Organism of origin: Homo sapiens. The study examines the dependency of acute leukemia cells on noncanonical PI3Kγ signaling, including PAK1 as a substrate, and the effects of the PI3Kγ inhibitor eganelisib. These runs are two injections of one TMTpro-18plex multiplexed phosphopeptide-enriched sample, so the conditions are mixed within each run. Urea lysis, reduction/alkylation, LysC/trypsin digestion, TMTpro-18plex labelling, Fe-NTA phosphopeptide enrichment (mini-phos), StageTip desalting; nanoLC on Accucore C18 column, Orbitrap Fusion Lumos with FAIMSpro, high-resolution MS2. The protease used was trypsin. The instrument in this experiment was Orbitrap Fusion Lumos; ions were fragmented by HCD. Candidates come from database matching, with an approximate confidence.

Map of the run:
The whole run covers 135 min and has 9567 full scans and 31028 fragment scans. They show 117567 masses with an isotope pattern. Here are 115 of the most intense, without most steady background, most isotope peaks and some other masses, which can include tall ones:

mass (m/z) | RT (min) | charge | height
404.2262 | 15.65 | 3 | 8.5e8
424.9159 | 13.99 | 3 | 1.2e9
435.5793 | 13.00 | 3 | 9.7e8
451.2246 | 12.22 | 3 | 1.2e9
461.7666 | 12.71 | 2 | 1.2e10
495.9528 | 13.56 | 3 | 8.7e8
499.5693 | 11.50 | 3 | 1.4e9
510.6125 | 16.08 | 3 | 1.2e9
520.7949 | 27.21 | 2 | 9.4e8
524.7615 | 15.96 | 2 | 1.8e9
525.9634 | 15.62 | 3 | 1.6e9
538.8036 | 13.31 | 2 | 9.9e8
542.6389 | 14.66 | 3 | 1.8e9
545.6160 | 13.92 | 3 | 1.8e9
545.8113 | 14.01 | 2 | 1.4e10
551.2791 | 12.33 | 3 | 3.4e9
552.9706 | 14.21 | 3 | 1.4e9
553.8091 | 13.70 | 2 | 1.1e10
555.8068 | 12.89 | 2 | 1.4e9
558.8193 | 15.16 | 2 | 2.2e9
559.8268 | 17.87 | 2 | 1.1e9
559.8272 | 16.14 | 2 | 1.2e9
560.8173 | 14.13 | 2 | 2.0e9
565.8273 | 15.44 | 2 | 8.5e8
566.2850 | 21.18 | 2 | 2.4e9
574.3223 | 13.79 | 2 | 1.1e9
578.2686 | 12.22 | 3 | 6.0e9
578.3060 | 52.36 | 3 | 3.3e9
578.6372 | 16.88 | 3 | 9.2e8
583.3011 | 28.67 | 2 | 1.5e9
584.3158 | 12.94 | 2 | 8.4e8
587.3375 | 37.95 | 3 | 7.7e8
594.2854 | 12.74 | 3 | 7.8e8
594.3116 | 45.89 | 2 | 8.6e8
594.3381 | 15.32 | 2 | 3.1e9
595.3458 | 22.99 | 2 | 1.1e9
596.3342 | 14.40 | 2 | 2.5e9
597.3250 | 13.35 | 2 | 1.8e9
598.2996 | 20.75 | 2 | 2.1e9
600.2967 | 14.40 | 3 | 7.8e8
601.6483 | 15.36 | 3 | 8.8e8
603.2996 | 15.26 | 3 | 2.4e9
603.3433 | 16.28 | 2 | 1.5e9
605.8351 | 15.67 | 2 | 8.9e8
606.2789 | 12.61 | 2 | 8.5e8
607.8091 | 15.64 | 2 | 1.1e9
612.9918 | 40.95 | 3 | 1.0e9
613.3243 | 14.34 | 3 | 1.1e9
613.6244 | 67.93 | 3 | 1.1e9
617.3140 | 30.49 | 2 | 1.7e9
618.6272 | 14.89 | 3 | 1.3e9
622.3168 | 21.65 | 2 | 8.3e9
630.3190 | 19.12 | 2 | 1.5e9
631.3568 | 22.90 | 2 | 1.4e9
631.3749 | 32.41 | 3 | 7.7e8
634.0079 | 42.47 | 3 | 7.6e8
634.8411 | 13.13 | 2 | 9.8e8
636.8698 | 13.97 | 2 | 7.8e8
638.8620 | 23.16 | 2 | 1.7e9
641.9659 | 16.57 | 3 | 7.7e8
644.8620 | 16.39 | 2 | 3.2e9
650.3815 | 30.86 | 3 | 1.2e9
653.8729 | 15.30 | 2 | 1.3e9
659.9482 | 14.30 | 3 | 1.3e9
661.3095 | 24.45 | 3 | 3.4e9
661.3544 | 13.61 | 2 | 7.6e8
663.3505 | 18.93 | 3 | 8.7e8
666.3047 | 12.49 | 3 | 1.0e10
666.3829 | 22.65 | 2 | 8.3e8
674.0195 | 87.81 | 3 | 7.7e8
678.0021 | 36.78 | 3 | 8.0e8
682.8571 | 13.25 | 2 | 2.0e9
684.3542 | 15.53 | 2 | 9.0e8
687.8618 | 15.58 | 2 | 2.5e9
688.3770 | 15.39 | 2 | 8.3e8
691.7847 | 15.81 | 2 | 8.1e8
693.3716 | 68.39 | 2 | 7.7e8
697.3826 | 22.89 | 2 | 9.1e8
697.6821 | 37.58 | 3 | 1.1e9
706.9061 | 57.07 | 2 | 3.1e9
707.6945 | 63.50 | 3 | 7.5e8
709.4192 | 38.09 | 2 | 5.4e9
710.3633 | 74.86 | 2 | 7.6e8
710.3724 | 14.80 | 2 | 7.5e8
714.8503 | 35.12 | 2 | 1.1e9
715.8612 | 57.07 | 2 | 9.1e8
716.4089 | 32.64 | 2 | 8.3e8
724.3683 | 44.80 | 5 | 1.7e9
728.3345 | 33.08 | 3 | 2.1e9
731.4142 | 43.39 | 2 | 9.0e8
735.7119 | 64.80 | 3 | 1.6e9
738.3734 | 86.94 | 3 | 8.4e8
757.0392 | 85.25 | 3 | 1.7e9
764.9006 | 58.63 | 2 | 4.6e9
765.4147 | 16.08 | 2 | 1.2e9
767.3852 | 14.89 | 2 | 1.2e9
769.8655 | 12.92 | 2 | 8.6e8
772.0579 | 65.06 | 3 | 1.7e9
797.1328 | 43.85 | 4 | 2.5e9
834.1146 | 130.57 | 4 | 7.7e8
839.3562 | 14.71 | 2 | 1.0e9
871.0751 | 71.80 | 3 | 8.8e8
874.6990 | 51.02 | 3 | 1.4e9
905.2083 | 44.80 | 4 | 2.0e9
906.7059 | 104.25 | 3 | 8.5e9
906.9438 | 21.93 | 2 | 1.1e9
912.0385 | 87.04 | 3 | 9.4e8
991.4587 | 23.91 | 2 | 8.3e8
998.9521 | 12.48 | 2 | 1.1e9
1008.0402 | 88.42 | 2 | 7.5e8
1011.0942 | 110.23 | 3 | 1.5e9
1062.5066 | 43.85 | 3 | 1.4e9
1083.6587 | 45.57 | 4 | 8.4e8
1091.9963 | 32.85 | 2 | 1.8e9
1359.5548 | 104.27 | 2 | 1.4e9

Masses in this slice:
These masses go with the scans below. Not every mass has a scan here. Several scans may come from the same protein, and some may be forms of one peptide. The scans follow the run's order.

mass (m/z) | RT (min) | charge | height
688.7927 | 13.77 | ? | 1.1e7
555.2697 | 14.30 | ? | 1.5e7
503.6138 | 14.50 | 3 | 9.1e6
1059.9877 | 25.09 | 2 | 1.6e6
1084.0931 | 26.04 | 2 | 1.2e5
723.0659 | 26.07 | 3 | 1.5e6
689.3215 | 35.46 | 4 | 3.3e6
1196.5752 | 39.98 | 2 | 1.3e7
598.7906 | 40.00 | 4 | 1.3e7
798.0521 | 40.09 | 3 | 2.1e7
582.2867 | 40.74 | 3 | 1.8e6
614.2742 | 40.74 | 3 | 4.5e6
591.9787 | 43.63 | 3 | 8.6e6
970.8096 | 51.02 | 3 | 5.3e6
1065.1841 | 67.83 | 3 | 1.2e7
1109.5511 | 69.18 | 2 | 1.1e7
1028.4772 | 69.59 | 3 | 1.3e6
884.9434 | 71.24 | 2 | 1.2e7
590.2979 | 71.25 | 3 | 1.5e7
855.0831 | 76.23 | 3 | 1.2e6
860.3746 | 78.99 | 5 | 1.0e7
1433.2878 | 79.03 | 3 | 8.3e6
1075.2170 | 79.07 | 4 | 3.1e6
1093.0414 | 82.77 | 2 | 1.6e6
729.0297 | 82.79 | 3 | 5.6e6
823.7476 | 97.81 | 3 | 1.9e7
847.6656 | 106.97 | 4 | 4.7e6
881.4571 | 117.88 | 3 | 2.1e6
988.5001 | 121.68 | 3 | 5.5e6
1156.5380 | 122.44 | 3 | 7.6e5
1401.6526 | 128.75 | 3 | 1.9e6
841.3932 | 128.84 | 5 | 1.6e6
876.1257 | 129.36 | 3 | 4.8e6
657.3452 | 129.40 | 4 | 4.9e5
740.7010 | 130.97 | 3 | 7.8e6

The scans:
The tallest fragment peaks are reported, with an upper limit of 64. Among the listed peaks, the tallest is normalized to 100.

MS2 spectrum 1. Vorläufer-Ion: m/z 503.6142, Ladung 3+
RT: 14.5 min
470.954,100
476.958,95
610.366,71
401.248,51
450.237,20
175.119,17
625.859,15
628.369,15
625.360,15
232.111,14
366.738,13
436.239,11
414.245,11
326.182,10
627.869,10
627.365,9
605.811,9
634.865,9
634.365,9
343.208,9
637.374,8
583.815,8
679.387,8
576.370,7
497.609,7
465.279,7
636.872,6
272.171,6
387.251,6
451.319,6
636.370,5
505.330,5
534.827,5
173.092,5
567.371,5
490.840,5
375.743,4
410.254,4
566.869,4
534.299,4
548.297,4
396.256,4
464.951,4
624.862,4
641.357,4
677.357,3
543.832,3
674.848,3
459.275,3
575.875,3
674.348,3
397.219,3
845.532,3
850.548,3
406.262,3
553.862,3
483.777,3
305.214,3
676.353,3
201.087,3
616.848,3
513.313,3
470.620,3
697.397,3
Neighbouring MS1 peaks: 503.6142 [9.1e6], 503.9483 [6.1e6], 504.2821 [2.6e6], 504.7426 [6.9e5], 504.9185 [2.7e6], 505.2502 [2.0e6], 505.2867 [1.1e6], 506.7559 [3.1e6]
Explained peaks: y1 = 175.12; tag ion = 305.21; y3-NH3 = 326.18; y3 = 343.21; b4++ = 366.74; y4-NH3 = 397.22; b5-H3PO4++ = 401.25; b1 = 406.26; y4 = 414.25; b5++ = 450.24; p-H3PO4+++ = 470.95; p-H2O+++ = 497.61; b2 = 505.33; y5 = 513.31; b8-H3PO4++ = 534.83; b7++ = 548.30; b3 = 576.37; b8++ = 583.82; y6 = 610.37; y7-H3PO4 = 679.39
Candidate peptides:
  [+304.2071]-TVARS[+79.9663]PVAPAR (firm, 99%)
Protein: Transcription factor MafG (MAFG, O15525)

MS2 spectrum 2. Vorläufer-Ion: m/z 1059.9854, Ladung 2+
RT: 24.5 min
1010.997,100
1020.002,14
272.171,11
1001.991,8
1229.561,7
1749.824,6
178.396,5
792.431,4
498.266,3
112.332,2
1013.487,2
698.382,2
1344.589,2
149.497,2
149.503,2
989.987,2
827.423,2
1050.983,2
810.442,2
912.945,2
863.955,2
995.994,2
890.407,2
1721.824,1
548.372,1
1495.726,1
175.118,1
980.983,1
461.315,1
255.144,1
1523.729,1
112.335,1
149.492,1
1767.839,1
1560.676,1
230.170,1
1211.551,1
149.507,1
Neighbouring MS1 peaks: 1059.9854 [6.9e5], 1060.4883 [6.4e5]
Explained peaks: y1 = 175.12; y2-NH3 = 255.14; y2 = 272.17; b1 = 461.32; y4 = 498.27; y6 = 698.38; b4-H3PO4 = 792.43; y7 = 827.42; b4 = 890.41; p-H3PO4++ = 1011.00; y9 = 1013.49; p-H2O++ = 1050.98; y11-H2O = 1211.55; y11 = 1229.56; y12 = 1344.59; b11-H3PO4 = 1523.73; y14-H3PO4 = 1560.68; b13-H3PO4 = 1749.82
Candidate peptides:
  [+304.2071]-RFS[+79.9663]DSEGEETVPEPR (firm, 99%)
Protein: Battenin (CLN3, Q13286)

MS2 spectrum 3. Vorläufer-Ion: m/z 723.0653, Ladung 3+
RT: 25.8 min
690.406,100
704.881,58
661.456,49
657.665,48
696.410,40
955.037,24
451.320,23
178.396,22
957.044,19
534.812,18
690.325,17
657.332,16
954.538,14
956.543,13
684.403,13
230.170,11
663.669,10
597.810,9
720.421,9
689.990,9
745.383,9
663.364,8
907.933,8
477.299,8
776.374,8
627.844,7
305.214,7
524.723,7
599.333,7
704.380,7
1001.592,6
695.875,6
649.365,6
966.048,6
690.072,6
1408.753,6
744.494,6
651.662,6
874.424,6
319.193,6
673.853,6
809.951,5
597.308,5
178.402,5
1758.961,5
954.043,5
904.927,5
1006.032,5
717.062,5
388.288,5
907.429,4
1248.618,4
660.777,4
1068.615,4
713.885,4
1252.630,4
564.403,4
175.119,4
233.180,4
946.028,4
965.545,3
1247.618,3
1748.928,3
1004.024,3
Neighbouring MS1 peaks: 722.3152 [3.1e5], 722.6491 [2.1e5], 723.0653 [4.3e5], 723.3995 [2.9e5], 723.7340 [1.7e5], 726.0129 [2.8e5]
Explained peaks: tag ion = 305.21; y1 = 451.32; b3++ = 477.30; b4++ = 534.81; y2 = 564.40; b5++ = 599.33; b6++ = 627.84; y3 = 661.46; b7++ = 663.36; p-H3PO4+++ = 690.41; b8-H3PO4++ = 704.88; p-H2O+++ = 717.06; y4-H3PO4 = 744.49; b10-H3PO4++ = 809.95; y7-H3PO4 = 1001.59; b4 = 1068.62; b8-H3PO4 = 1408.75
Candidate peptides:
  [+304.2071]-TK[+304.2071]DDEGAT[+79.9663]PIK[+304.2071] (firm, 99%)
Protein: Ubiquitin carboxyl-terminal hydrolase 34 (USP34, Q70CQ2)

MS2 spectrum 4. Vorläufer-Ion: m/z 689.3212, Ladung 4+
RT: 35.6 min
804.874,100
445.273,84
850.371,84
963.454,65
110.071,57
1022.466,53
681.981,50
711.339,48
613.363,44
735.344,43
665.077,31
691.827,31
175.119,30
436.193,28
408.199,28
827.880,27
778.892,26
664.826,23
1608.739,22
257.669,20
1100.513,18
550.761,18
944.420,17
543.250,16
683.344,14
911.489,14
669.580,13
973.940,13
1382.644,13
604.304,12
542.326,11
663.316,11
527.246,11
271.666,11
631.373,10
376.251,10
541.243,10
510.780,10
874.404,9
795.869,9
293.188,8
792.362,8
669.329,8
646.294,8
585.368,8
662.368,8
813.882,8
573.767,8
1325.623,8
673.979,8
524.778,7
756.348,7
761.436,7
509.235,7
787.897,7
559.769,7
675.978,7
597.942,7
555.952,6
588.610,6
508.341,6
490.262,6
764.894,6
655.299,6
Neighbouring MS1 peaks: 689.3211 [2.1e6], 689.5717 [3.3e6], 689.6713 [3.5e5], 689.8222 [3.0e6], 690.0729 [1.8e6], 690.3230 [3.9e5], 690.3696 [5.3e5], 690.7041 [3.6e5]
Explained peaks: immonium H = 110.07; y1 = 175.12; b1 = 376.25; internal PGSGH = 436.19; b2-H3PO4 = 445.27; y4 = 490.26; internal PEGPGA = 509.24; b9-H3PO4++ = 524.78; b3-H3PO4 = 542.33; b2 = 543.25; y9++ = 550.76; b9++ = 573.77; b16+++ = 597.94; y5 = 604.30; b4-H3PO4 = 613.36; y12++ = 663.32; p-H3PO4++++ = 664.83; p-H3PO4++++ 13C = 665.08; b18+++ = 673.98; y20+++ = 681.98; a4 = 683.34; y13++ = 691.83; b4 = 711.34; y6 = 735.34; y14++ = 756.35; b15-H3PO4++ = 778.89; b14++ = 792.36; y15-H2O++ = 795.87; y15++ = 804.87; b15++ = 827.88; y7 = 850.37; b8-H3PO4 = 911.49; y8 = 963.45; y19++ = 973.94; y20++ = 1022.47; y9 = 1100.51; y12 = 1325.62; y13 = 1382.64; y15 = 1608.74
Candidate peptides:
  [+304.2071]-AS[+79.9663]PAPGSGHPEGPGAHLDMNSLDR (firm, 99%)
Protein: Mitochondrial import receptor subunit TOM70 (TOMM70, O94826)

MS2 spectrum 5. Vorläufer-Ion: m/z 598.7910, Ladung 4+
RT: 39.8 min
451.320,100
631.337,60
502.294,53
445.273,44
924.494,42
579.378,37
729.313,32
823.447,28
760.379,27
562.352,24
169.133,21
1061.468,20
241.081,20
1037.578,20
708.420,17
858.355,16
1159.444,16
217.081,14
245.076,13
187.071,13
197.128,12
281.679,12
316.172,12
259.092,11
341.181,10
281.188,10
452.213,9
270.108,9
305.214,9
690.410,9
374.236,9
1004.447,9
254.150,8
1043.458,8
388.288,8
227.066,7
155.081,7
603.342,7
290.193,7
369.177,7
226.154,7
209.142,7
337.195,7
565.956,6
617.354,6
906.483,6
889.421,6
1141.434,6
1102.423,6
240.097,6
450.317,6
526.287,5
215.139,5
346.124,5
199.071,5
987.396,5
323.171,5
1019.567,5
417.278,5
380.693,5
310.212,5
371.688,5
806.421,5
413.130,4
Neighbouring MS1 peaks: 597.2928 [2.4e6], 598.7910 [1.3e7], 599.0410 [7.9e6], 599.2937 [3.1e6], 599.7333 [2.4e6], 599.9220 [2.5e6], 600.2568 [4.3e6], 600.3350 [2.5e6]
Explained peaks: internal GP = 155.08; internal PV-CO = 169.13; internal GE = 187.07; internal PV = 197.13; internal TD-H2O = 199.07; internal LT = 215.14; internal TD = 217.08; internal ED-H2O = 227.07; internal EE-H2O = 241.08; internal ED = 245.08; internal GPV = 254.15; internal EE = 259.09; internal DGP = 270.11; y2-NH3++ = 281.68; y2++ = 290.19; tag ion = 305.21; internal PVL = 310.21; internal TDE = 346.12; internal DGPV = 369.18; b2-H3PO4 = 445.27; y1 = 451.32; b3-H3PO4 = 502.29; internal PVLTD = 526.29; y2-NH3 = 562.35; y2 = 579.38; y8++ = 617.35; b4-H3PO4 = 631.34; y3-H2O = 690.41; y3 = 708.42; b4 = 729.31; b5-H3PO4 = 760.38; y4-NH3 = 806.42; y4 = 823.45; b5 = 858.36; b6-H3PO4 = 889.42; y5-H2O = 906.48; y5 = 924.49; b6 = 987.40; b7-H3PO4 = 1004.45; y6-H2O = 1019.57; y6 = 1037.58; b8-H3PO4 = 1061.47; b7 = 1102.42; b8-H2O = 1141.43; b8 = 1159.44
Candidate peptides:
  [+304.2071]-S[+79.9663]AGEEEDGPVLTDEQK[+304.2071] (firm, 99%)
Protein: ADP-ribosylation factor-like protein 6-interacting protein 4 (ARL6IP4, Q66PJ3)

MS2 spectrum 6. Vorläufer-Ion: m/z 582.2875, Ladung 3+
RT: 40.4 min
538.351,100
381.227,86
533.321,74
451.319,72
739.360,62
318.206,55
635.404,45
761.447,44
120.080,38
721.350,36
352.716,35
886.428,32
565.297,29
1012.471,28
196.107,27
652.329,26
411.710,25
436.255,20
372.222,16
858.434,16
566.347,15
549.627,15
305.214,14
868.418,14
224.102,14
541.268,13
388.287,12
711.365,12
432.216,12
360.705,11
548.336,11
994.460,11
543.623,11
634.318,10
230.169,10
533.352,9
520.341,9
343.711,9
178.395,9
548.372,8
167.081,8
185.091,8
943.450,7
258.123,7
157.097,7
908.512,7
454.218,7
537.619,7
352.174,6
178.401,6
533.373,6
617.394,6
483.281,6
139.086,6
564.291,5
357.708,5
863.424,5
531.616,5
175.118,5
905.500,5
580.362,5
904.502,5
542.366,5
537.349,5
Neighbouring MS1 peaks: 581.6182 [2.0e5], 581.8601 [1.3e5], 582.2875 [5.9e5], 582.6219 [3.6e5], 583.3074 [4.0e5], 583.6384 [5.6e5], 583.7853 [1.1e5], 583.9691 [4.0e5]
Explained peaks: immonium F = 120.08; internal PS-CO = 157.10; internal PS-H2O = 167.08; internal PS = 185.09; tag ion = 305.21; y3++ = 318.21; y4-H3PO4++ = 352.72; y5-H3PO4++ = 381.23; b1 = 436.26; y1 = 451.32; y2-H2O = 520.34; y2 = 538.35; p-H3PO4+++ = 549.63; b2 = 565.30; y3-H2O = 617.39; b3-H2O = 634.32; y3 = 635.40; b3 = 652.33; a4 = 711.37; b4-H2O = 721.35; b4 = 739.36; y5-H3PO4 = 761.45; a5 = 858.43; b5-H2O = 868.42; b5 = 886.43; y6-H3PO4 = 908.51; b6 = 943.45; b7-H3PO4 = 1012.47
Candidate peptides:
  [+304.2071]-MESSFGS[+79.9663]PSK[+304.2071] (firm, 99%)
Protein: Activating transcription factor 7-interacting protein 1 (ATF7IP, Q6VMQ6)

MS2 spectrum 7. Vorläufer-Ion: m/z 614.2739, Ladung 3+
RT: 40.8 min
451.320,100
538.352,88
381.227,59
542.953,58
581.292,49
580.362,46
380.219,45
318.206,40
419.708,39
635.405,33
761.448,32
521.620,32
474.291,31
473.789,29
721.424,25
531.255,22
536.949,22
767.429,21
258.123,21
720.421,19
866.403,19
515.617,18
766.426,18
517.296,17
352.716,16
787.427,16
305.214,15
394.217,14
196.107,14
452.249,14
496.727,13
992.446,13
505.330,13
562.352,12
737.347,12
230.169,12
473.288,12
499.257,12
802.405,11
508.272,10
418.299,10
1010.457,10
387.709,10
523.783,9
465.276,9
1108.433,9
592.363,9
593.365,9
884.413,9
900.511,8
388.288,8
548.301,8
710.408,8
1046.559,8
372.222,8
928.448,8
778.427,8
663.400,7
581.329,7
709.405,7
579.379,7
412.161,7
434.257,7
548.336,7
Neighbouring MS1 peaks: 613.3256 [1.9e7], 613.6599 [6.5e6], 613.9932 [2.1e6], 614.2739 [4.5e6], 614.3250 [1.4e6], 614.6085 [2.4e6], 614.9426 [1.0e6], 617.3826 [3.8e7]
Relative to scan 6, the neutral mass is about 95.96 Da heavier. The peaks in common include scan 6's y1, y2, y3 and y3++.
Explained peaks: tag ion = 305.21; y3++ = 318.21; y4-H3PO4++ = 352.72; y5-H3PO4++ = 381.23; y1 = 451.32; b1 = 452.25; b2-CH4SO = 517.30; y2 = 538.35; b2 = 581.29; y3 = 635.41; b4-H3PO4 = 737.35; y5-H3PO4 = 761.45; y4 = 802.41; b5-H3PO4 = 884.41; b7-H3PO4 = 1108.43
Candidate peptides:
  [+304.2071]-M[+15.9949]ESS[+79.9663]FGS[+79.9663]PSK[+304.2071] (tentative, 60%)
  [+304.2071]-M[+15.9949]ES[+79.9663]SFGS[+79.9663]PSK[+304.2071] (tentative, 40%)
Same sequence; the site is what is uncertain.
Protein: Activating transcription factor 7-interacting protein 1 (ATF7IP, Q6VMQ6)

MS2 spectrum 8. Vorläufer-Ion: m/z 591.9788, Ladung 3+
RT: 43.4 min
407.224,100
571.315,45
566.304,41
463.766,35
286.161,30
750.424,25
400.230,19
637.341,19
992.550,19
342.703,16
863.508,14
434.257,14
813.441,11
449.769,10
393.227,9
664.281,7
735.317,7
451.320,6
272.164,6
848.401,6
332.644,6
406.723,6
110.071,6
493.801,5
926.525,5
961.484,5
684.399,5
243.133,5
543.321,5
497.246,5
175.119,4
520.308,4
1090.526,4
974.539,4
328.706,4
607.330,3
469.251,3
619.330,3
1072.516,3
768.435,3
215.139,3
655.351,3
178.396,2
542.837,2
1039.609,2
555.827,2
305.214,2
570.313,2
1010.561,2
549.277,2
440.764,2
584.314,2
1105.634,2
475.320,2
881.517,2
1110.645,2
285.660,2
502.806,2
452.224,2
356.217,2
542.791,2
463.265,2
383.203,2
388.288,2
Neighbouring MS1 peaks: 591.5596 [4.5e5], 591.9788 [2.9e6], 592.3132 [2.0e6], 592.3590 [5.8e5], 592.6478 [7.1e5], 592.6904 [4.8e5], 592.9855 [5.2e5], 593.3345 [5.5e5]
Explained peaks: immonium H = 110.07; y1 = 175.12; internal IE-CO = 215.14; internal IE = 243.13; b2++ = 286.16; tag ion = 305.21; y5++ = 332.64; b3++ = 342.70; internal IEI = 356.22; y3-NH3 = 383.20; y3 = 400.23; b4++ = 407.22; b1 = 434.26; b5++ = 463.77; y4-H3PO4 = 469.25; b6++ = 520.31; a2 = 543.32; b7++ = 555.83; y5-H3PO4 = 566.30; b2 = 571.32; y6-H3PO4 = 637.34; y5 = 664.28; b3 = 684.40; y6 = 735.32; y7-H3PO4 = 750.42; b4 = 813.44; y7 = 848.40; y8-H3PO4 = 863.51; b5 = 926.53; y8 = 961.48; y9-H3PO4 = 992.55; b6 = 1039.61; y9-H2O = 1072.52; y9 = 1090.53; y10-H3PO4 = 1105.63; b7 = 1110.65
Candidate peptides:
  [+304.2071]-EHIEIIAPS[+79.9663]PQR (firm, 99%)
Protein: Eukaryotic translation initiation factor 2-alpha kinase 3 (EIF2AK3, Q9NZJ5)

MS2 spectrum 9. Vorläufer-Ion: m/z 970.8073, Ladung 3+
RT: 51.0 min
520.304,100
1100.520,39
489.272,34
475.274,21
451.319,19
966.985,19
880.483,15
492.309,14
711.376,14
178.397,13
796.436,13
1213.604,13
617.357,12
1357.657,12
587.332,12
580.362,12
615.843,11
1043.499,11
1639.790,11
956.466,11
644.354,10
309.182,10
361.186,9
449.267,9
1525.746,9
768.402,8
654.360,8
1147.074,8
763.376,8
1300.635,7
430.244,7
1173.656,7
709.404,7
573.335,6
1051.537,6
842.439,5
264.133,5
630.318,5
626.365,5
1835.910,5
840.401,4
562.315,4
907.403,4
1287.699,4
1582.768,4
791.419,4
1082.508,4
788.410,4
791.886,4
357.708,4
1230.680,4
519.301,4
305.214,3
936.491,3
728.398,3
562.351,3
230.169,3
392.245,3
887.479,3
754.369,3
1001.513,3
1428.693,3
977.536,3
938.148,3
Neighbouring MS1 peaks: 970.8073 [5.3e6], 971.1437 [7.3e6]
Explained peaks: tag ion = 305.21; b1 = 392.25; b2 = 449.27; y1 = 451.32; a3 = 492.31; b3 = 520.30; y2-H2O = 562.35; y2 = 580.36; b4 = 617.36; y3 = 709.40; y12-H2O++ = 754.37; y12++ = 763.38; y13++ = 791.89; y4 = 796.44; y23+++ = 840.40; b7-H3PO4 = 880.48; p-H3PO4+++ = 938.15; y5 = 956.47; y17++ = 966.99; b8-H3PO4 = 977.54; y6 = 1043.50; y7-H2O = 1082.51; y7 = 1100.52; y21-H3PO4++ = 1147.07; b10-H3PO4 = 1173.66; y8 = 1213.60; b11-H3PO4 = 1230.68; b12-H3PO4 = 1287.70; y9 = 1300.64; y10 = 1357.66; y11 = 1428.69; y12 = 1525.75; y13 = 1582.77; y14 = 1639.79; y16 = 1835.91
Candidate peptides:
  [+304.2071]-SGAPPPS[+79.9663]PPVGGPAGSLGSC[+57.0215]SEEK[+304.2071] (firm, 99%)
Protein: Isoform 2 of Autophagy-related protein 2 homolog A (ATG2A, Q2TAZ0-3) (or a close relative)

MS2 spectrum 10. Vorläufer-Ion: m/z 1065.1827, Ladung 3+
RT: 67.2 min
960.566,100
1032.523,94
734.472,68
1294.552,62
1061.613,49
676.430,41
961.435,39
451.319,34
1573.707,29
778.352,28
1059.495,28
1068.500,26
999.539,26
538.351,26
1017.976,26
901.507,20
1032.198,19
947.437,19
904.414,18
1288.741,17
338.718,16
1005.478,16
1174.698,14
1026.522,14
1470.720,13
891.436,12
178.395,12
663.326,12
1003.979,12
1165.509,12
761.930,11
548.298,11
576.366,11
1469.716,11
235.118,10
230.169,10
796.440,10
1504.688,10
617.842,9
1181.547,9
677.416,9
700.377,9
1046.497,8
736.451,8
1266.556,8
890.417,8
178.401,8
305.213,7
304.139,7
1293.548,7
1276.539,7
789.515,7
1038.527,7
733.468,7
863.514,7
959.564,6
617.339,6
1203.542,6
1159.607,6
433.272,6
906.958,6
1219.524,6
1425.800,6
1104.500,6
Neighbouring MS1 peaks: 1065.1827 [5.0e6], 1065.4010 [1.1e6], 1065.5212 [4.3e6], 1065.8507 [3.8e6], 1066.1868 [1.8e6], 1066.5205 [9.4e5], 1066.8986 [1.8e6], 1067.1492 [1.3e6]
Explained peaks: internal PH = 235.12; tag ion = 305.21; b1 = 433.27; y1 = 451.32; y2 = 538.35; b2 = 548.30; b3 = 663.33; y4 = 734.47; y11++ = 761.93; b4 = 778.35; y12-H3PO4++ = 796.44; y5 = 863.51; b5 = 891.44; y14-H3PO4++ = 901.51; b13-H3PO4++ = 904.41; y6 = 960.57; b14-H3PO4++ = 961.44; b6 = 1005.48; b15-H3PO4++ = 1017.98; p-H3PO4+++ = 1032.52; y7 = 1061.61; b16-H3PO4++ = 1068.50; y18-H3PO4++ = 1159.61; b7 = 1165.51; y8 = 1174.70; b18-H3PO4++ = 1181.55; a8 = 1266.56; b8-H2O = 1276.54; y9 = 1288.74; b8 = 1294.55; y10 = 1425.80; b10 = 1504.69; b11-H3PO4 = 1573.71
Candidate peptides:
  [+304.2071]-QDDDLNC[+57.0215]EPLS[+79.9663]PHNITPEPVSK[+304.2071] (firm, 99%)
Protein: Activating transcription factor 7-interacting protein 1 (ATF7IP, Q6VMQ6)

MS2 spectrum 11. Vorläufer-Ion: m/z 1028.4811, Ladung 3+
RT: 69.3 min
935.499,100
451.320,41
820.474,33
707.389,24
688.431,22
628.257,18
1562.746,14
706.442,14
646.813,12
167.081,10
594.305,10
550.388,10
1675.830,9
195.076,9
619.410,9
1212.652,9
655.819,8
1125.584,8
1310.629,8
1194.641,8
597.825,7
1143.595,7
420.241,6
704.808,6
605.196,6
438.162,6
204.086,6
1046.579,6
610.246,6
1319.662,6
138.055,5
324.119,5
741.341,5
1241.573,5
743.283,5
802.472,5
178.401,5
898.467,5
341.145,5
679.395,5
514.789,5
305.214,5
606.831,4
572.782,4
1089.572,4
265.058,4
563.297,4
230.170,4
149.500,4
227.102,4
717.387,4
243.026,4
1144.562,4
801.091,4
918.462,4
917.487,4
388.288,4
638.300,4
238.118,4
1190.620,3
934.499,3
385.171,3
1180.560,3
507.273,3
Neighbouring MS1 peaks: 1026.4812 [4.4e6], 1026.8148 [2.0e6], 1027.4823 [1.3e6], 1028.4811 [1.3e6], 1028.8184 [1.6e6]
Explained peaks: internal PE = 227.10; internal PS[+79.9663] = 265.06; tag ion = 305.21; internal PEN = 341.15; internal PGTE = 385.17; b1 = 420.24; y1 = 451.32; b2 = 507.27; y2 = 550.39; y7++ = 572.78; b3 = 594.31; internal PS[+79.9663]PEN = 605.20; y3-H3PO4 = 619.41; internal PGTEQD = 628.26; y9-H3PO4++ = 655.82; a4 = 679.40; y9++ = 704.81; y4-H3PO4 = 706.44; b4 = 707.39; y3 = 717.39; b5 = 820.47; b6-H2O = 917.49; y5 = 918.46; b6 = 935.50; y7-H3PO4 = 1046.58; b8 = 1089.57; y7 = 1144.56; b9 = 1190.62; y9-H3PO4 = 1310.63; b10 = 1319.66; b12 = 1562.75; b13 = 1675.83
Candidate peptides:
  [+304.2071]-DSSIIDPGTEQDLPS[+79.9663]PENSS[+79.9663]VK[+304.2071] (firm, 98%)
Protein: Ubiquitin carboxyl-terminal hydrolase 34 (USP34, Q70CQ2)

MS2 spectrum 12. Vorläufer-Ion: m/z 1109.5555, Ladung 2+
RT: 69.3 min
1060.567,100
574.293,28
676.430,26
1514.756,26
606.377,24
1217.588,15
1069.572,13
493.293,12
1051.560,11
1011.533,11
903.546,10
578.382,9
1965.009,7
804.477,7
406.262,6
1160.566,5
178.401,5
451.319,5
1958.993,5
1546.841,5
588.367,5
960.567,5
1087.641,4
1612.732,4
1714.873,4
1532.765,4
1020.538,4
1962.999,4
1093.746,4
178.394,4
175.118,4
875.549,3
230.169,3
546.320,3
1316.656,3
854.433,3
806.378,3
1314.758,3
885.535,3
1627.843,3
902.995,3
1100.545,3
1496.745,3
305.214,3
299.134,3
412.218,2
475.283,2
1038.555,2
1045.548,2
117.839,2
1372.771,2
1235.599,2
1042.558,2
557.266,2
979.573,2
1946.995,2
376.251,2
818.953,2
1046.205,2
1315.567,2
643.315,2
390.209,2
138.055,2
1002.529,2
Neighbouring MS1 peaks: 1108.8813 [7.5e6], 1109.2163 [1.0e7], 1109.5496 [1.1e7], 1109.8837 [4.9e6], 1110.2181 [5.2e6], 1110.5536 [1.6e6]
Explained peaks: y1 = 175.12; internal GPSG = 299.13; tag ion = 305.21; y3 = 390.21; b1 = 406.26; b2-H2O = 475.28; b2 = 493.29; y5-NH3 = 557.27; y5 = 574.29; a3 = 578.38; b3-H2O = 588.37; b3 = 606.38; y6-H3PO4 = 643.32; b5 = 804.48; y7-H3PO4 = 806.38; a6 = 875.55; b6-H2O = 885.54; b6 = 903.55; b7 = 960.57; p-H3PO4++ = 1060.57; p-H2O++ = 1100.55; y11-H3PO4 = 1160.57; y12-H3PO4 = 1217.59; b11 = 1314.76; y12 = 1315.57; y13-H3PO4 = 1316.66; y15-H3PO4 = 1514.76; b13-H3PO4 = 1546.84; y15 = 1612.73; y16-H3PO4 = 1627.84; y17-H3PO4 = 1714.87
Candidate peptides:
  [+304.2071]-TSLPTVGPSGLYS[+79.9663]PSTNR (firm, 99%)
Protein: Activating transcription factor 7-interacting protein 1 (ATF7IP, Q6VMQ6)

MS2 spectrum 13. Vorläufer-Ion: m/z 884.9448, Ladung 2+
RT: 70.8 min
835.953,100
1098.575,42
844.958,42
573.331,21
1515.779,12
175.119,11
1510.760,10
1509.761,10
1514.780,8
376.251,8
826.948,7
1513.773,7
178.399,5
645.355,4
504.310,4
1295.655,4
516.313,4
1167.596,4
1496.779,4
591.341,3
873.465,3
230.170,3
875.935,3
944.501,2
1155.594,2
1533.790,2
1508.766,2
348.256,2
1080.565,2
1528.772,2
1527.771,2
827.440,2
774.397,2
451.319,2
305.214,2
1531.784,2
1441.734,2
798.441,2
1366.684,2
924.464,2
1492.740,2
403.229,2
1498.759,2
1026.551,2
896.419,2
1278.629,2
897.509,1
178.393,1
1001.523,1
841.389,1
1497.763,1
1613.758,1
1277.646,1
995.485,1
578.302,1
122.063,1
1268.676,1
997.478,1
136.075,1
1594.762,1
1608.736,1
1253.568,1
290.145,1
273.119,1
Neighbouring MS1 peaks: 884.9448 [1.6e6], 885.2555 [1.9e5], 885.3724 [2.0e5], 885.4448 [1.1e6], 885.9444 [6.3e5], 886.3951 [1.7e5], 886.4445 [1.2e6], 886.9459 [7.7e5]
Explained peaks: y1 = 175.12; y2-NH3 = 273.12; y2 = 290.15; tag ion = 305.21; a1 = 348.26; b1 = 376.25; y3 = 403.23; b2 = 504.31; y4 = 516.31; b3-H3PO4 = 573.33; y5 = 645.36; y6 = 774.40; b6-H3PO4 = 798.44; p-H3PO4++ = 835.95; y7 = 873.47; p-H2O++ = 875.94; b6 = 896.42; b7-H3PO4 = 897.51; y8 = 944.50; b7 = 995.49; y9 = 1001.52; b8-H3PO4 = 1026.55; y10-H2O = 1080.57; y10 = 1098.58; b9-H3PO4 = 1155.59; y11-H3PO4 = 1167.60; b9 = 1253.57; b10-H3PO4 = 1268.68; y12-H3PO4 = 1295.66; b12-H3PO4 = 1496.78; b12 = 1594.76
Candidate peptides:
  [+304.2071]-AQS[+79.9663]PGAVEEILDR (firm, 99%)
Protein: BET1-like protein (BET1L, Q9NYM9)

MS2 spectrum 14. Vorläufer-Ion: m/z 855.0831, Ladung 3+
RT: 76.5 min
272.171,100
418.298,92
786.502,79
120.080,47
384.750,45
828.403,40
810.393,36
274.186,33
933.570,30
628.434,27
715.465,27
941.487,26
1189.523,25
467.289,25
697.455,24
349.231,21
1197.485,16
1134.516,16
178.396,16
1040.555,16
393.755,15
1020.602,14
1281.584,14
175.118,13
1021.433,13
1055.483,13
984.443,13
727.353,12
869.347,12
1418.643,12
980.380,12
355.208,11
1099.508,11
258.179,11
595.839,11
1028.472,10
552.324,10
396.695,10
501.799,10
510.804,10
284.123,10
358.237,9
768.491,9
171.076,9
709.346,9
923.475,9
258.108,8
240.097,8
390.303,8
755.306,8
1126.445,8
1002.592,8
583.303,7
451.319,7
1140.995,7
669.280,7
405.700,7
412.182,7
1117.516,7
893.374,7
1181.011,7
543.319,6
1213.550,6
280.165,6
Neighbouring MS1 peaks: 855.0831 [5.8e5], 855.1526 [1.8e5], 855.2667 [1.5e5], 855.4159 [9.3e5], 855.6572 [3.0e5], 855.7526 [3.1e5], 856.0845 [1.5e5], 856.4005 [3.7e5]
Explained peaks: immonium F = 120.08; y1 = 175.12; internal EQ-H2O = 240.10; internal EQ = 258.11; y2 = 272.17; y3-H3PO4 = 355.21; a1 = 390.30; b1 = 418.30; b3 = 628.43; y12-H2O++ = 669.28; b4-H2O = 697.46; b4 = 715.47; y6 = 755.31; b5-H2O = 768.49; b5 = 786.50; y7 = 869.35; b6 = 933.57; y8-NH3 = 980.38; b7-H2O = 1002.59; b7 = 1020.60; y9-H3PO4 = 1028.47; y10-H3PO4 = 1099.51; y9 = 1126.45; y10 = 1197.49
Candidate peptides:
  [+304.2071]-IPISAFSTSSAAEQNSNTT[+79.9663]PR (good, 95%)
Protein: Activating transcription factor 7-interacting protein 1 (ATF7IP, Q6VMQ6)

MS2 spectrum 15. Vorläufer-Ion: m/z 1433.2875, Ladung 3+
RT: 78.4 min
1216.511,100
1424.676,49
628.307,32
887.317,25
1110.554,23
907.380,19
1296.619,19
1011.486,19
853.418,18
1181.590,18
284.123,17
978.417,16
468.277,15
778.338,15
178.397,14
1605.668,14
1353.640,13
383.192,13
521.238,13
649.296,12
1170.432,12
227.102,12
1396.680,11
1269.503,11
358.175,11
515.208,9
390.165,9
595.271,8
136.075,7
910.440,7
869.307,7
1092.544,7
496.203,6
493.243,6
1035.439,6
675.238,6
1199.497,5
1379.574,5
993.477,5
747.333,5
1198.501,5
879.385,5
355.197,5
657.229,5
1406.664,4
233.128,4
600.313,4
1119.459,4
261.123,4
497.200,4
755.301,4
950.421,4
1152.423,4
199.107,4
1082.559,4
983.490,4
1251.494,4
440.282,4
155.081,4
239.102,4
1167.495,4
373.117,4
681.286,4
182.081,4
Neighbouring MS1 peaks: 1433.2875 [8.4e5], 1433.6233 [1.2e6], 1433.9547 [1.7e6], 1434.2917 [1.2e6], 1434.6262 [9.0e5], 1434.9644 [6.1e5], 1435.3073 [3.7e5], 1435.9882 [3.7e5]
Explained peaks: immonium Y = 136.08; internal PG = 155.08; y1 = 182.08; internal PE-CO = 199.11; internal PE = 227.10; internal YP-CO = 233.13; y2 = 239.10; internal YP = 261.12; internal PGE = 284.12; internal YPP = 358.18; internal DC[+57.0215]P = 373.12; internal PGEV = 383.19; internal PEY = 390.17; a1 = 440.28; b1 = 468.28; internal PDPGE = 496.20; internal PSGTGD = 515.21; internal YPPY = 521.24; internal PDPGEV = 595.27; a2 = 600.31; b2 = 628.31; internal PPYYQ = 649.30; internal PYYQE = 681.29; internal PEYPPY = 747.33; internal PPYYQE = 778.34; b4 = 853.42; b5 = 910.44; a6 = 983.49; b6-H2O = 993.48; b6 = 1011.49; a7 = 1082.56; b7-H2O = 1092.54; b7 = 1110.55; y9 = 1119.46; b8 = 1181.59; y10-H2O = 1198.50; y10-H2O 13C = 1199.50; y10 = 1216.51; b9 = 1296.62; b10 = 1353.64; y11 = 1379.57; a11 = 1396.68; b11-H2O = 1406.66; b11 = 1424.68; y13 = 1605.67
Candidate peptides:
  [+304.2071]-YC[+57.0215]PQGTVADGAPSGTGDC[+57.0215]PDPGEVPEYPPYYQEEAGY (good, 90%)
Protein: Calponin-2 (CNN2, Q99439)

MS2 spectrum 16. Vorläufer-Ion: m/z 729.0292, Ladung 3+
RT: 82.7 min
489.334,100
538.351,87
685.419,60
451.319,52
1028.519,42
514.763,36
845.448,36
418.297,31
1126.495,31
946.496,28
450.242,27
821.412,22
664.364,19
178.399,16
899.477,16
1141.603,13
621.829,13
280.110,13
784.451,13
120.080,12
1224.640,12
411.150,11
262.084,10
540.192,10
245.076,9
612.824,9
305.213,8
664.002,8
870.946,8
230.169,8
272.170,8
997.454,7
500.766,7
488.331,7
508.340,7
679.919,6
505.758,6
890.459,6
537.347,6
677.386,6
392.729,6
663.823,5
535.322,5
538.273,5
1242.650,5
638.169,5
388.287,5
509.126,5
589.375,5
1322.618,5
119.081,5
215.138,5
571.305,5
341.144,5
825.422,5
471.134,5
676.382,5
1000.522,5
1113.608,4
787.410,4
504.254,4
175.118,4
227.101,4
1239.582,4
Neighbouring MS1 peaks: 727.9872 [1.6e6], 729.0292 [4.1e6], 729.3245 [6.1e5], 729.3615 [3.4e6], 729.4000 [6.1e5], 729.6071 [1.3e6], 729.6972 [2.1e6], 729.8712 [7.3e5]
Explained peaks: immonium F = 120.08; internal LT = 215.14; internal ED = 245.08; internal TC[+57.0215] = 262.08; tag ion = 305.21; b1 = 418.30; y1 = 451.32; b2 = 489.33; internal PS[+79.9663]ED = 509.13; y2 = 538.35; internal PS[+79.9663]EDE = 638.17; y3 = 685.42; b5-H3PO4 = 784.45; y4 = 845.45; b6-H3PO4 = 899.48; y5 = 946.50; b6 = 997.45; b7-H3PO4 = 1028.52; b7 = 1126.50; b8-H3PO4 = 1141.60; b8 = 1239.58; b9-H3PO4 = 1242.65; b9-H2O = 1322.62
Candidate peptides:
  [+304.2071]-LAPS[+79.9663]EDELTC[+57.0215]FSK[+304.2071] (firm, 99%)
Protein: Activating transcription factor 7-interacting protein 1 (ATF7IP, Q6VMQ6)

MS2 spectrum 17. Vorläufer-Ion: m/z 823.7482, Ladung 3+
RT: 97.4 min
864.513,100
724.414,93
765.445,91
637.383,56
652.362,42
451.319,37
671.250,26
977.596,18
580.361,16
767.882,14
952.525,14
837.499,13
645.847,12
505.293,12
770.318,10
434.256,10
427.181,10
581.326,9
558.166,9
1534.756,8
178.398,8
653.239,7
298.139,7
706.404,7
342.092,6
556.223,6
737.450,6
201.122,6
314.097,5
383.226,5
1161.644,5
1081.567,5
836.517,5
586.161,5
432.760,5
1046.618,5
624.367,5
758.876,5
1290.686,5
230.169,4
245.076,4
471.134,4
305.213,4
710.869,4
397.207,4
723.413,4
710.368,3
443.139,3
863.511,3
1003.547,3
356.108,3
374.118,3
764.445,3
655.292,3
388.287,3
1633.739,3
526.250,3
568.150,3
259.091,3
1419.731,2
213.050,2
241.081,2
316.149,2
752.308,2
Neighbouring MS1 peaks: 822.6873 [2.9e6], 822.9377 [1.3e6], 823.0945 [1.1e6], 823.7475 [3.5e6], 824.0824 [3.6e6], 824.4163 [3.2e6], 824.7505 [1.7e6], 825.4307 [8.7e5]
Explained peaks: internal IS = 201.12; internal EE-H2O = 241.08; internal DE = 245.08; internal EE = 259.09; internal DIS-H2O = 298.14; tag ion = 305.21; internal DIS = 316.15; internal DEE-H2O = 356.11; internal DEE = 374.12; b1 = 434.26; y1 = 451.32; b2 = 505.29; y2 = 580.36; a3 = 624.37; y3 = 637.38; b3 = 652.36; y4-H2O = 706.40; y4 = 724.41; a4 = 737.45; b4 = 765.45; a5 = 836.52; y5 = 837.50; b5 = 864.51; y6 = 952.53; b6 = 977.60; b7-H3PO4 = 1046.62; y7 = 1081.57; b8-H3PO4 = 1161.64; b9-H3PO4 = 1290.69; b10-H3PO4 = 1419.73; b11-H3PO4 = 1534.76
Candidate peptides:
  [+304.2071]-EAFLVLS[+79.9663]DEEDISGEK[+304.2071] (firm, 99%)
Protein: Activating transcription factor 7-interacting protein 1 (ATF7IP, Q6VMQ6)

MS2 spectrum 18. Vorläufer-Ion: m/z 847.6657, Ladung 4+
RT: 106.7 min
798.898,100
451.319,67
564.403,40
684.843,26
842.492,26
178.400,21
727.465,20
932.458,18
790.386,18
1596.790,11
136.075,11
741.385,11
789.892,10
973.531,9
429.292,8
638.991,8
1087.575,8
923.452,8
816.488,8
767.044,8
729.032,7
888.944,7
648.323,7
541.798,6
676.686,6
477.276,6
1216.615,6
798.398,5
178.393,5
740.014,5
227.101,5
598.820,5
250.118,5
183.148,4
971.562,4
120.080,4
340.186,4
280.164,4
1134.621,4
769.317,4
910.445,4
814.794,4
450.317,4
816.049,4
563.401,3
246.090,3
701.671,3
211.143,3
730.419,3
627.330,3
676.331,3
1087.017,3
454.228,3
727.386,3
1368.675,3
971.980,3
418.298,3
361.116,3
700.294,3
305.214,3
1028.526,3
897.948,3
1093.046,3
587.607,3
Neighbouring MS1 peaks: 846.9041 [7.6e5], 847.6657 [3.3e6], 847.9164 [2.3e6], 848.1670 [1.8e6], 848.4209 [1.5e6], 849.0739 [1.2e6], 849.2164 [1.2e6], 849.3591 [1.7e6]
Explained peaks: immonium Y = 136.08; internal PL-CO = 183.15; internal PL = 211.14; internal NM = 246.09; tag ion = 305.21; internal PLE = 340.19; internal NMD = 361.12; b1 = 418.30; y1 = 451.32; internal PLEN = 454.23; b6++ = 477.28; b7++ = 541.80; y2 = 564.40; b8++ = 598.82; b9++ = 627.33; b10-NH3++ = 676.33; b10++ = 684.84; internal PLENMD = 700.29; y3 = 727.47; b11++ = 741.39; b12-H2O++ = 789.89; b12-NH3++ = 790.39; b12++ = 798.90; b5 = 816.49; y4 = 842.49; b14-H2O++ = 888.94; b14++ = 897.95; b15-H3PO4++ = 932.46; y5 = 973.53; y6 = 1087.58; y7 = 1216.62; b10 = 1368.68; b12 = 1596.79
Candidate peptides:
  [+304.2071]-LLNGNHENGDLDPTS[+79.9663]PLENMDYIK[+304.2071] (good, 90%)
  [+304.2071]-LLNGNHENGDLDPT[+79.9663]SPLENMDYIK[+304.2071] (speculative, 10%)
Same sequence; the site is what is uncertain.
Protein: Activating transcription factor 7-interacting protein 1 (ATF7IP, Q6VMQ6)

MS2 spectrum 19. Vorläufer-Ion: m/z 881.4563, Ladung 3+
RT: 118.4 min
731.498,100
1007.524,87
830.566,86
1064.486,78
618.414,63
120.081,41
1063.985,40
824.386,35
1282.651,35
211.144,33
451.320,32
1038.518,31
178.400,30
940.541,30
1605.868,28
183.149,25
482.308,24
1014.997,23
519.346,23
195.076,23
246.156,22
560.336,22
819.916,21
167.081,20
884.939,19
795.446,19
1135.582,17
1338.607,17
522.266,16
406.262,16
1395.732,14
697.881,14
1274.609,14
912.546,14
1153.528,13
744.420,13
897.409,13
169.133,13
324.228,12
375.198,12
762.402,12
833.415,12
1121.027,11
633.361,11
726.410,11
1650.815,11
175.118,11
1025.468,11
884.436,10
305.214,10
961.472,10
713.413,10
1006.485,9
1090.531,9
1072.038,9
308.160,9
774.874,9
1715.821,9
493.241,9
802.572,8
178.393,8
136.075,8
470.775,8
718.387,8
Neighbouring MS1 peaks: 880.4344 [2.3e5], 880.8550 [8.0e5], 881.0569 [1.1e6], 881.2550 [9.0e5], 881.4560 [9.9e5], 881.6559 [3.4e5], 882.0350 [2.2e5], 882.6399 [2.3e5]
Explained peaks: immonium F = 120.08; y1 = 175.12; y2 = 246.16; tag ion = 305.21; y3 = 375.20; b1 = 406.26; b2 = 519.35; y4 = 522.27; b3 = 618.41; y6-CH4SO = 718.39; b4 = 731.50; y13++ = 774.87; a5 = 802.57; b5 = 830.57; y7-CH4SO = 833.42; y7 = 897.41; y8-CH4SO = 961.47; y8 = 1025.47; y9 = 1153.53; y11-CH4SO = 1274.61; y11 = 1338.61
Candidate peptides:
  [+304.2071]-TIVLVPS[+79.9663]PLGQQQDM[+15.9949]IFEAR (firm, 99%)
Protein: Sperm-associated antigen 5 (SPAG5, Q96R06)

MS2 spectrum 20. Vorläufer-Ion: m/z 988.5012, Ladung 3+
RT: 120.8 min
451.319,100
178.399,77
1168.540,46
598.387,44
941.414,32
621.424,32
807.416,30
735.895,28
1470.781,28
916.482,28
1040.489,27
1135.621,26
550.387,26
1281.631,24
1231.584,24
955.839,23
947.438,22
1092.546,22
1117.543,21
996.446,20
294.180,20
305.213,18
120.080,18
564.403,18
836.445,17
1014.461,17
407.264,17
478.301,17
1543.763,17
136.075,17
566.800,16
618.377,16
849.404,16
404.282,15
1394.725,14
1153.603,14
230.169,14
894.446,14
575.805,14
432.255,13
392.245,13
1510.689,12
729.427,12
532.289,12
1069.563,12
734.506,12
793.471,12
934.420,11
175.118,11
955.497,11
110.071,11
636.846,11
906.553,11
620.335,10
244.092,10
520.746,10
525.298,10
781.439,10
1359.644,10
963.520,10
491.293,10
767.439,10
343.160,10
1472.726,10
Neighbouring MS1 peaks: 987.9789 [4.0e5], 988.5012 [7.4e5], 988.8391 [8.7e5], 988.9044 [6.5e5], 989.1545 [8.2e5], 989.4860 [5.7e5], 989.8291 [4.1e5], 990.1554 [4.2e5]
Explained peaks: y1 = 175.12; tag ion = 305.21; b1 = 392.25; b6-H3PO4 = 916.48; y8 = 947.44; p-H3PO4+++ = 955.84; b6-H2O = 996.45; b6 = 1014.46; y10 = 1117.54; y11 = 1231.58; y12 = 1359.64; y13 = 1472.73; y14 = 1543.76
Candidate peptides:
  [+304.2071]-SPS[+79.9663]WTAPPVIALQNGLSEDEALQR (fair, 70%)
  [+304.2071]-SPSWT[+79.9663]APPVIALQNGLSEDEALQR (speculative, 10%)
  [+304.2071]-S[+79.9663]PSWTAPPVIALQNGLSEDEALQR (speculative, 5%)
Same sequence; the site is what is uncertain.
Protein: AN1-type zinc finger protein 2B (ZFAND2B, Q8WV99)

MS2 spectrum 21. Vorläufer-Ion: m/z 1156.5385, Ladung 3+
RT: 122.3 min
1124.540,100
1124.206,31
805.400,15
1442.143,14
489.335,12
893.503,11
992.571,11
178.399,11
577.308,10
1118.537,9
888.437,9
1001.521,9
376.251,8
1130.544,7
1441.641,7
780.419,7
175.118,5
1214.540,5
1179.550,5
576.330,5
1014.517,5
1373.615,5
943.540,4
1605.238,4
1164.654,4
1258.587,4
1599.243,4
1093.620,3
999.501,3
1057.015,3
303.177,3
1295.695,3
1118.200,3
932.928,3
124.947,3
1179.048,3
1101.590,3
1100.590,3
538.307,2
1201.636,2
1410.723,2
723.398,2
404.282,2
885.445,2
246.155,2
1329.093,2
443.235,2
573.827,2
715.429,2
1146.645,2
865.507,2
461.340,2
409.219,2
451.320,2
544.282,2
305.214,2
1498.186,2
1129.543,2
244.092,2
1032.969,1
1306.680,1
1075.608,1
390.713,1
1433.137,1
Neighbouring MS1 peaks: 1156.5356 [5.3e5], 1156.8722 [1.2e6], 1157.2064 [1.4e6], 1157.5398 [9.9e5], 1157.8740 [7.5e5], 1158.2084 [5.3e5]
Explained peaks: y1 = 175.12; y2 = 246.16; tag ion = 305.21; b1 = 404.28; y3 = 409.22; b3 = 576.33; y5 = 577.31; b4 = 723.40; b5 = 780.42; y7 = 805.40; a6 = 865.51; y8-H3PO4 = 888.44; b6 = 893.50; b7 = 992.57; y9-H3PO4 = 1001.52; b8-H2O = 1075.61; b8 = 1093.62; y10-H3PO4 = 1100.59; y10-H3PO4 13C = 1101.59; b9-H2O = 1146.65; b9 = 1164.65; y11-H3PO4 = 1201.64; b10 = 1295.70; b11 = 1410.72
Candidate peptides:
  [+304.2071]-VGDFGLVTAMDQDEEEQTVLT[+79.9663]PMPAYAR (firm, 99%)
Protein: Eukaryotic translation initiation factor 2-alpha kinase 3 (EIF2AK3, Q9NZJ5)

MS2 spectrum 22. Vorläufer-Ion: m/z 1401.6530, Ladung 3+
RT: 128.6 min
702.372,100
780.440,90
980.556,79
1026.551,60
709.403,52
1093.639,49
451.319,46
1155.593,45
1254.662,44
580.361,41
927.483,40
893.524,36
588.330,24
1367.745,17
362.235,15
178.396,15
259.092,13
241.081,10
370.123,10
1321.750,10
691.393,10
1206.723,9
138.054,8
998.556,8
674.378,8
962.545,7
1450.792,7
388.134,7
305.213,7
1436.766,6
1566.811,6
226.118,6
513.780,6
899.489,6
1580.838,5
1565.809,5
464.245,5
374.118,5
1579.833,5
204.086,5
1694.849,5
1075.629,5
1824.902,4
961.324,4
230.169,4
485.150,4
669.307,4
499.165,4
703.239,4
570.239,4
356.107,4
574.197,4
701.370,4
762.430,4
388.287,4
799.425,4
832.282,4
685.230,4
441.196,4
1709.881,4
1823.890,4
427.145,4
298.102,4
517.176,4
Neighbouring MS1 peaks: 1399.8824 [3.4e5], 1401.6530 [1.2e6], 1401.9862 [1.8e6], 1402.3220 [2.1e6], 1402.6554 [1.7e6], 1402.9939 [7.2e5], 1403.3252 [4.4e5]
Explained peaks: internal PQ = 226.12; internal EE-H2O = 241.08; internal EE = 259.09; tag ion = 305.21; internal EED-H2O = 356.11; b1 = 362.24; internal EEE-H2O = 370.12; internal EED = 374.12; internal EEE = 388.13; y1 = 451.32; internal EEEE = 517.18; y2 = 580.36; b3 = 588.33; a4 = 674.38; y3-H2O = 691.39; b4 = 702.37; y3 = 709.40; y4-H2O = 762.43; y4 = 780.44; b5 = 799.43; y5 = 893.52; a6 = 899.49; b6 = 927.48; y6-H2O = 962.55; y6 = 980.56; a7 = 998.56; b7 = 1026.55; y7-H2O = 1075.63; y7 = 1093.64; b8 = 1155.59; y8 = 1206.72; b9 = 1254.66; y9 = 1321.75; b10 = 1367.75; b11-H3PO4 = 1436.77; y10 = 1450.79; b12-H3PO4 = 1565.81; b12-H3PO4 13C = 1566.81; y11 = 1579.83; y11 13C = 1580.84; b13-H3PO4 = 1694.85; b14-H3PO4 = 1823.89; b14-H3PO4 13C = 1824.90
Candidate peptides:
  [+304.2071]-GPENPQVEVLS[+79.9663]EEEGEEEEEEEDILSLAEEK[+304.2071] (firm, 99%)
Protein: Ubiquitin carboxyl-terminal hydrolase 34 (USP34, Q70CQ2)

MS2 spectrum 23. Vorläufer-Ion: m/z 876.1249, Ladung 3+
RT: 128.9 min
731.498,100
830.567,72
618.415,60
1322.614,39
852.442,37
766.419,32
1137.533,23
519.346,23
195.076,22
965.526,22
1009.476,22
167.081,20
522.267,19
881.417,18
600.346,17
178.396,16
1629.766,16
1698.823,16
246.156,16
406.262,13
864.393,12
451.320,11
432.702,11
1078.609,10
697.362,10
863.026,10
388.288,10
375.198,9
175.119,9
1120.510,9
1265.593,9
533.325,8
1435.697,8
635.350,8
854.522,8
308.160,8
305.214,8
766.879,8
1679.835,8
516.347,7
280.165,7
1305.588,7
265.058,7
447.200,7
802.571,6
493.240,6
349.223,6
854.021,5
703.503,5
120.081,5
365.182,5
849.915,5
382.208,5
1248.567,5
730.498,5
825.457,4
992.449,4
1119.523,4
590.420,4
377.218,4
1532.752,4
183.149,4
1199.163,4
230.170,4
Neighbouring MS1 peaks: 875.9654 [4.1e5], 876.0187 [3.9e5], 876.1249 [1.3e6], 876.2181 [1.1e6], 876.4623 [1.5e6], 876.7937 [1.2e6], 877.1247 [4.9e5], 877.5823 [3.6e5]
Relative to scan 19, the neutral mass is about 15.99 Da lighter. The peaks in common include scan 19's b2, b3, b4, b5, y1, y2, y3 and y4. Shifted by that mass, divided by the ion's charge: scan 19's y7 to 881.42, y8 to 1009.48, y9 to 1137.53, y11 to 1322.61, y13++ to 766.88.
Explained peaks: immonium F = 120.08; y1 = 175.12; y2 = 246.16; internal PS[+79.9663] = 265.06; tag ion = 305.21; y3 = 375.20; b1 = 406.26; y7-NH3++ = 432.70; b2 = 519.35; y4 = 522.27; a3 = 590.42; b3 = 618.42; y5 = 635.35; a4 = 703.50; b4 = 731.50; y13++ = 766.88; a5 = 802.57; b5 = 830.57; y15-H3PO4++ = 849.92; y7-NH3 = 864.39; y7 = 881.42; y8-NH3 = 992.45; y8 = 1009.48; y9-H2O = 1119.52; y9-NH3 = 1120.51; y9 = 1137.53; y10-NH3 = 1248.57; y10 = 1265.59; y11-NH3 = 1305.59; y11 = 1322.61; y12 = 1435.70; y13 = 1532.75; y15-H3PO4 = 1698.82
Candidate peptides:
  [+304.2071]-TIVLVPS[+79.9663]PLGQQQDMIFEAR (firm, 99%)
Protein: Sperm-associated antigen 5 (SPAG5, Q96R06)

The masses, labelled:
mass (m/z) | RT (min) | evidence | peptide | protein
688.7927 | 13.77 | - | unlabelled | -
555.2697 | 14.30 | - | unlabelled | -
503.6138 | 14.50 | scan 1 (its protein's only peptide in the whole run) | [+304.2071]-TVARS[+79.9663]PVAPAR | MAFG (rests on one peptide)
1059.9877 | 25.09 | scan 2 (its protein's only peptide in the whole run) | [+304.2071]-RFS[+79.9663]DSEGEETVPEPR | CLN3 (rests on one peptide)
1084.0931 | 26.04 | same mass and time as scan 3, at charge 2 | [+304.2071]-TK[+304.2071]DDEGAT[+79.9663]PIK[+304.2071] | USP34
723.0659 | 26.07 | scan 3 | [+304.2071]-TK[+304.2071]DDEGAT[+79.9663]PIK[+304.2071] | USP34
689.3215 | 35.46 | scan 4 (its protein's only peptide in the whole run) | [+304.2071]-AS[+79.9663]PAPGSGHPEGPGAHLDMNSLDR | TOMM70 (rests on one peptide)
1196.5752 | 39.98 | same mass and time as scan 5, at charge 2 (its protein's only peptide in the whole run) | [+304.2071]-S[+79.9663]AGEEEDGPVLTDEQK[+304.2071] | ARL6IP4 (rests on one peptide)
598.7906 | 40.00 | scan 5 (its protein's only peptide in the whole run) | [+304.2071]-S[+79.9663]AGEEEDGPVLTDEQK[+304.2071] | ARL6IP4 (rests on one peptide)
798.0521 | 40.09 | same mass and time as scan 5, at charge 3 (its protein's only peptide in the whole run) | [+304.2071]-S[+79.9663]AGEEEDGPVLTDEQK[+304.2071] | ARL6IP4 (rests on one peptide)
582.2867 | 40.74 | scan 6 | [+304.2071]-MESSFGS[+79.9663]PSK[+304.2071] | ATF7IP
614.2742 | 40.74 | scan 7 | [+304.2071]-M[+15.9949]ESS[+79.9663]FGS[+79.9663]PSK[+304.2071] (site uncertain) | ATF7IP
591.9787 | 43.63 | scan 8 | [+304.2071]-EHIEIIAPS[+79.9663]PQR | EIF2AK3
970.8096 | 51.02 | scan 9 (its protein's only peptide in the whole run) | [+304.2071]-SGAPPPS[+79.9663]PPVGGPAGSLGSC[+57.0215]SEEK[+304.2071] | ATG2A (or a close relative) (rests on one peptide)
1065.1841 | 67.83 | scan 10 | [+304.2071]-QDDDLNC[+57.0215]EPLS[+79.9663]PHNITPEPVSK[+304.2071] | ATF7IP
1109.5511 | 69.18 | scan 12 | [+304.2071]-TSLPTVGPSGLYS[+79.9663]PSTNR | ATF7IP
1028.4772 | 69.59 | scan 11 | [+304.2071]-DSSIIDPGTEQDLPS[+79.9663]PENSS[+79.9663]VK[+304.2071] | USP34
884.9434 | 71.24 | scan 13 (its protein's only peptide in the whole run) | [+304.2071]-AQS[+79.9663]PGAVEEILDR | BET1L (rests on one peptide)
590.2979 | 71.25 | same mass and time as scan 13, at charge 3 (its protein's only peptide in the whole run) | [+304.2071]-AQS[+79.9663]PGAVEEILDR | BET1L (rests on one peptide)
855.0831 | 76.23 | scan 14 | [+304.2071]-IPISAFSTSSAAEQNSNTT[+79.9663]PR | ATF7IP
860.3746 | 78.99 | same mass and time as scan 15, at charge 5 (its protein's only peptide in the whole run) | [+304.2071]-YC[+57.0215]PQGTVADGAPSGTGDC[+57.0215]PDPGEVPEYPPYYQEEAGY | CNN2 (rests on one peptide)
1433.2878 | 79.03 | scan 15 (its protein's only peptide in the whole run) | [+304.2071]-YC[+57.0215]PQGTVADGAPSGTGDC[+57.0215]PDPGEVPEYPPYYQEEAGY | CNN2 (rests on one peptide)
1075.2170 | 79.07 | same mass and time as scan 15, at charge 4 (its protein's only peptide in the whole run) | [+304.2071]-YC[+57.0215]PQGTVADGAPSGTGDC[+57.0215]PDPGEVPEYPPYYQEEAGY | CNN2 (rests on one peptide)
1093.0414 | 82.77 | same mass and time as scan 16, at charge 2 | [+304.2071]-LAPS[+79.9663]EDELTC[+57.0215]FSK[+304.2071] | ATF7IP
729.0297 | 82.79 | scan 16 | [+304.2071]-LAPS[+79.9663]EDELTC[+57.0215]FSK[+304.2071] | ATF7IP
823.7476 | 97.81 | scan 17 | [+304.2071]-EAFLVLS[+79.9663]DEEDISGEK[+304.2071] | ATF7IP
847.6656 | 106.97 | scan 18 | [+304.2071]-LLNGNHENGDLDPTS[+79.9663]PLENMDYIK[+304.2071] (site uncertain) | ATF7IP
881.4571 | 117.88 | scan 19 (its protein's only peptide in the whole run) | [+304.2071]-TIVLVPS[+79.9663]PLGQQQDM[+15.9949]IFEAR | SPAG5 (rests on one peptide)
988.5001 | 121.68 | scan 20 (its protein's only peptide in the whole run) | [+304.2071]-SPS[+79.9663]WTAPPVIALQNGLSEDEALQR (site uncertain) | ZFAND2B (rests on one peptide)
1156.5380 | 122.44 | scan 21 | [+304.2071]-VGDFGLVTAMDQDEEEQTVLT[+79.9663]PMPAYAR | EIF2AK3
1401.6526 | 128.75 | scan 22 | [+304.2071]-GPENPQVEVLS[+79.9663]EEEGEEEEEEEDILSLAEEK[+304.2071] | USP34
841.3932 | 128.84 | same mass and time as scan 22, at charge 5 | [+304.2071]-GPENPQVEVLS[+79.9663]EEEGEEEEEEEDILSLAEEK[+304.2071] | USP34
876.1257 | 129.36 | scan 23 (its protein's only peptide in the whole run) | [+304.2071]-TIVLVPS[+79.9663]PLGQQQDMIFEAR | SPAG5 (rests on one peptide)
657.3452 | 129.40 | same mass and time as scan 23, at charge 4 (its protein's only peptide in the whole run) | [+304.2071]-TIVLVPS[+79.9663]PLGQQQDMIFEAR | SPAG5 (rests on one peptide)
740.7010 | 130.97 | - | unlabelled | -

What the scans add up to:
- Scans 3, 11 and 22: 3 peptides of Ubiquitin carboxyl-terminal hydrolase 34 (USP34, Q70CQ2). These scans cover residues 2478-2508, 3343-3353 and 3392-3413 of its 3546 residues.
- Scans 6, 7, 10, 12, 14, 16, 17 and 18: 7 peptides of Activating transcription factor 7-interacting protein 1 (ATF7IP, Q6VMQ6). These scans cover residues 43-66, 103-124, 442-454, 471-480, 490-505, 887-904 and 911-931 of its 1270 residues.
- Scans 8 and 21: 2 peptides of Eukaryotic translation initiation factor 2-alpha kinase 3 (EIF2AK3, Q9NZJ5). These scans cover residues 707-718 and 953-980 of its 1116 residues.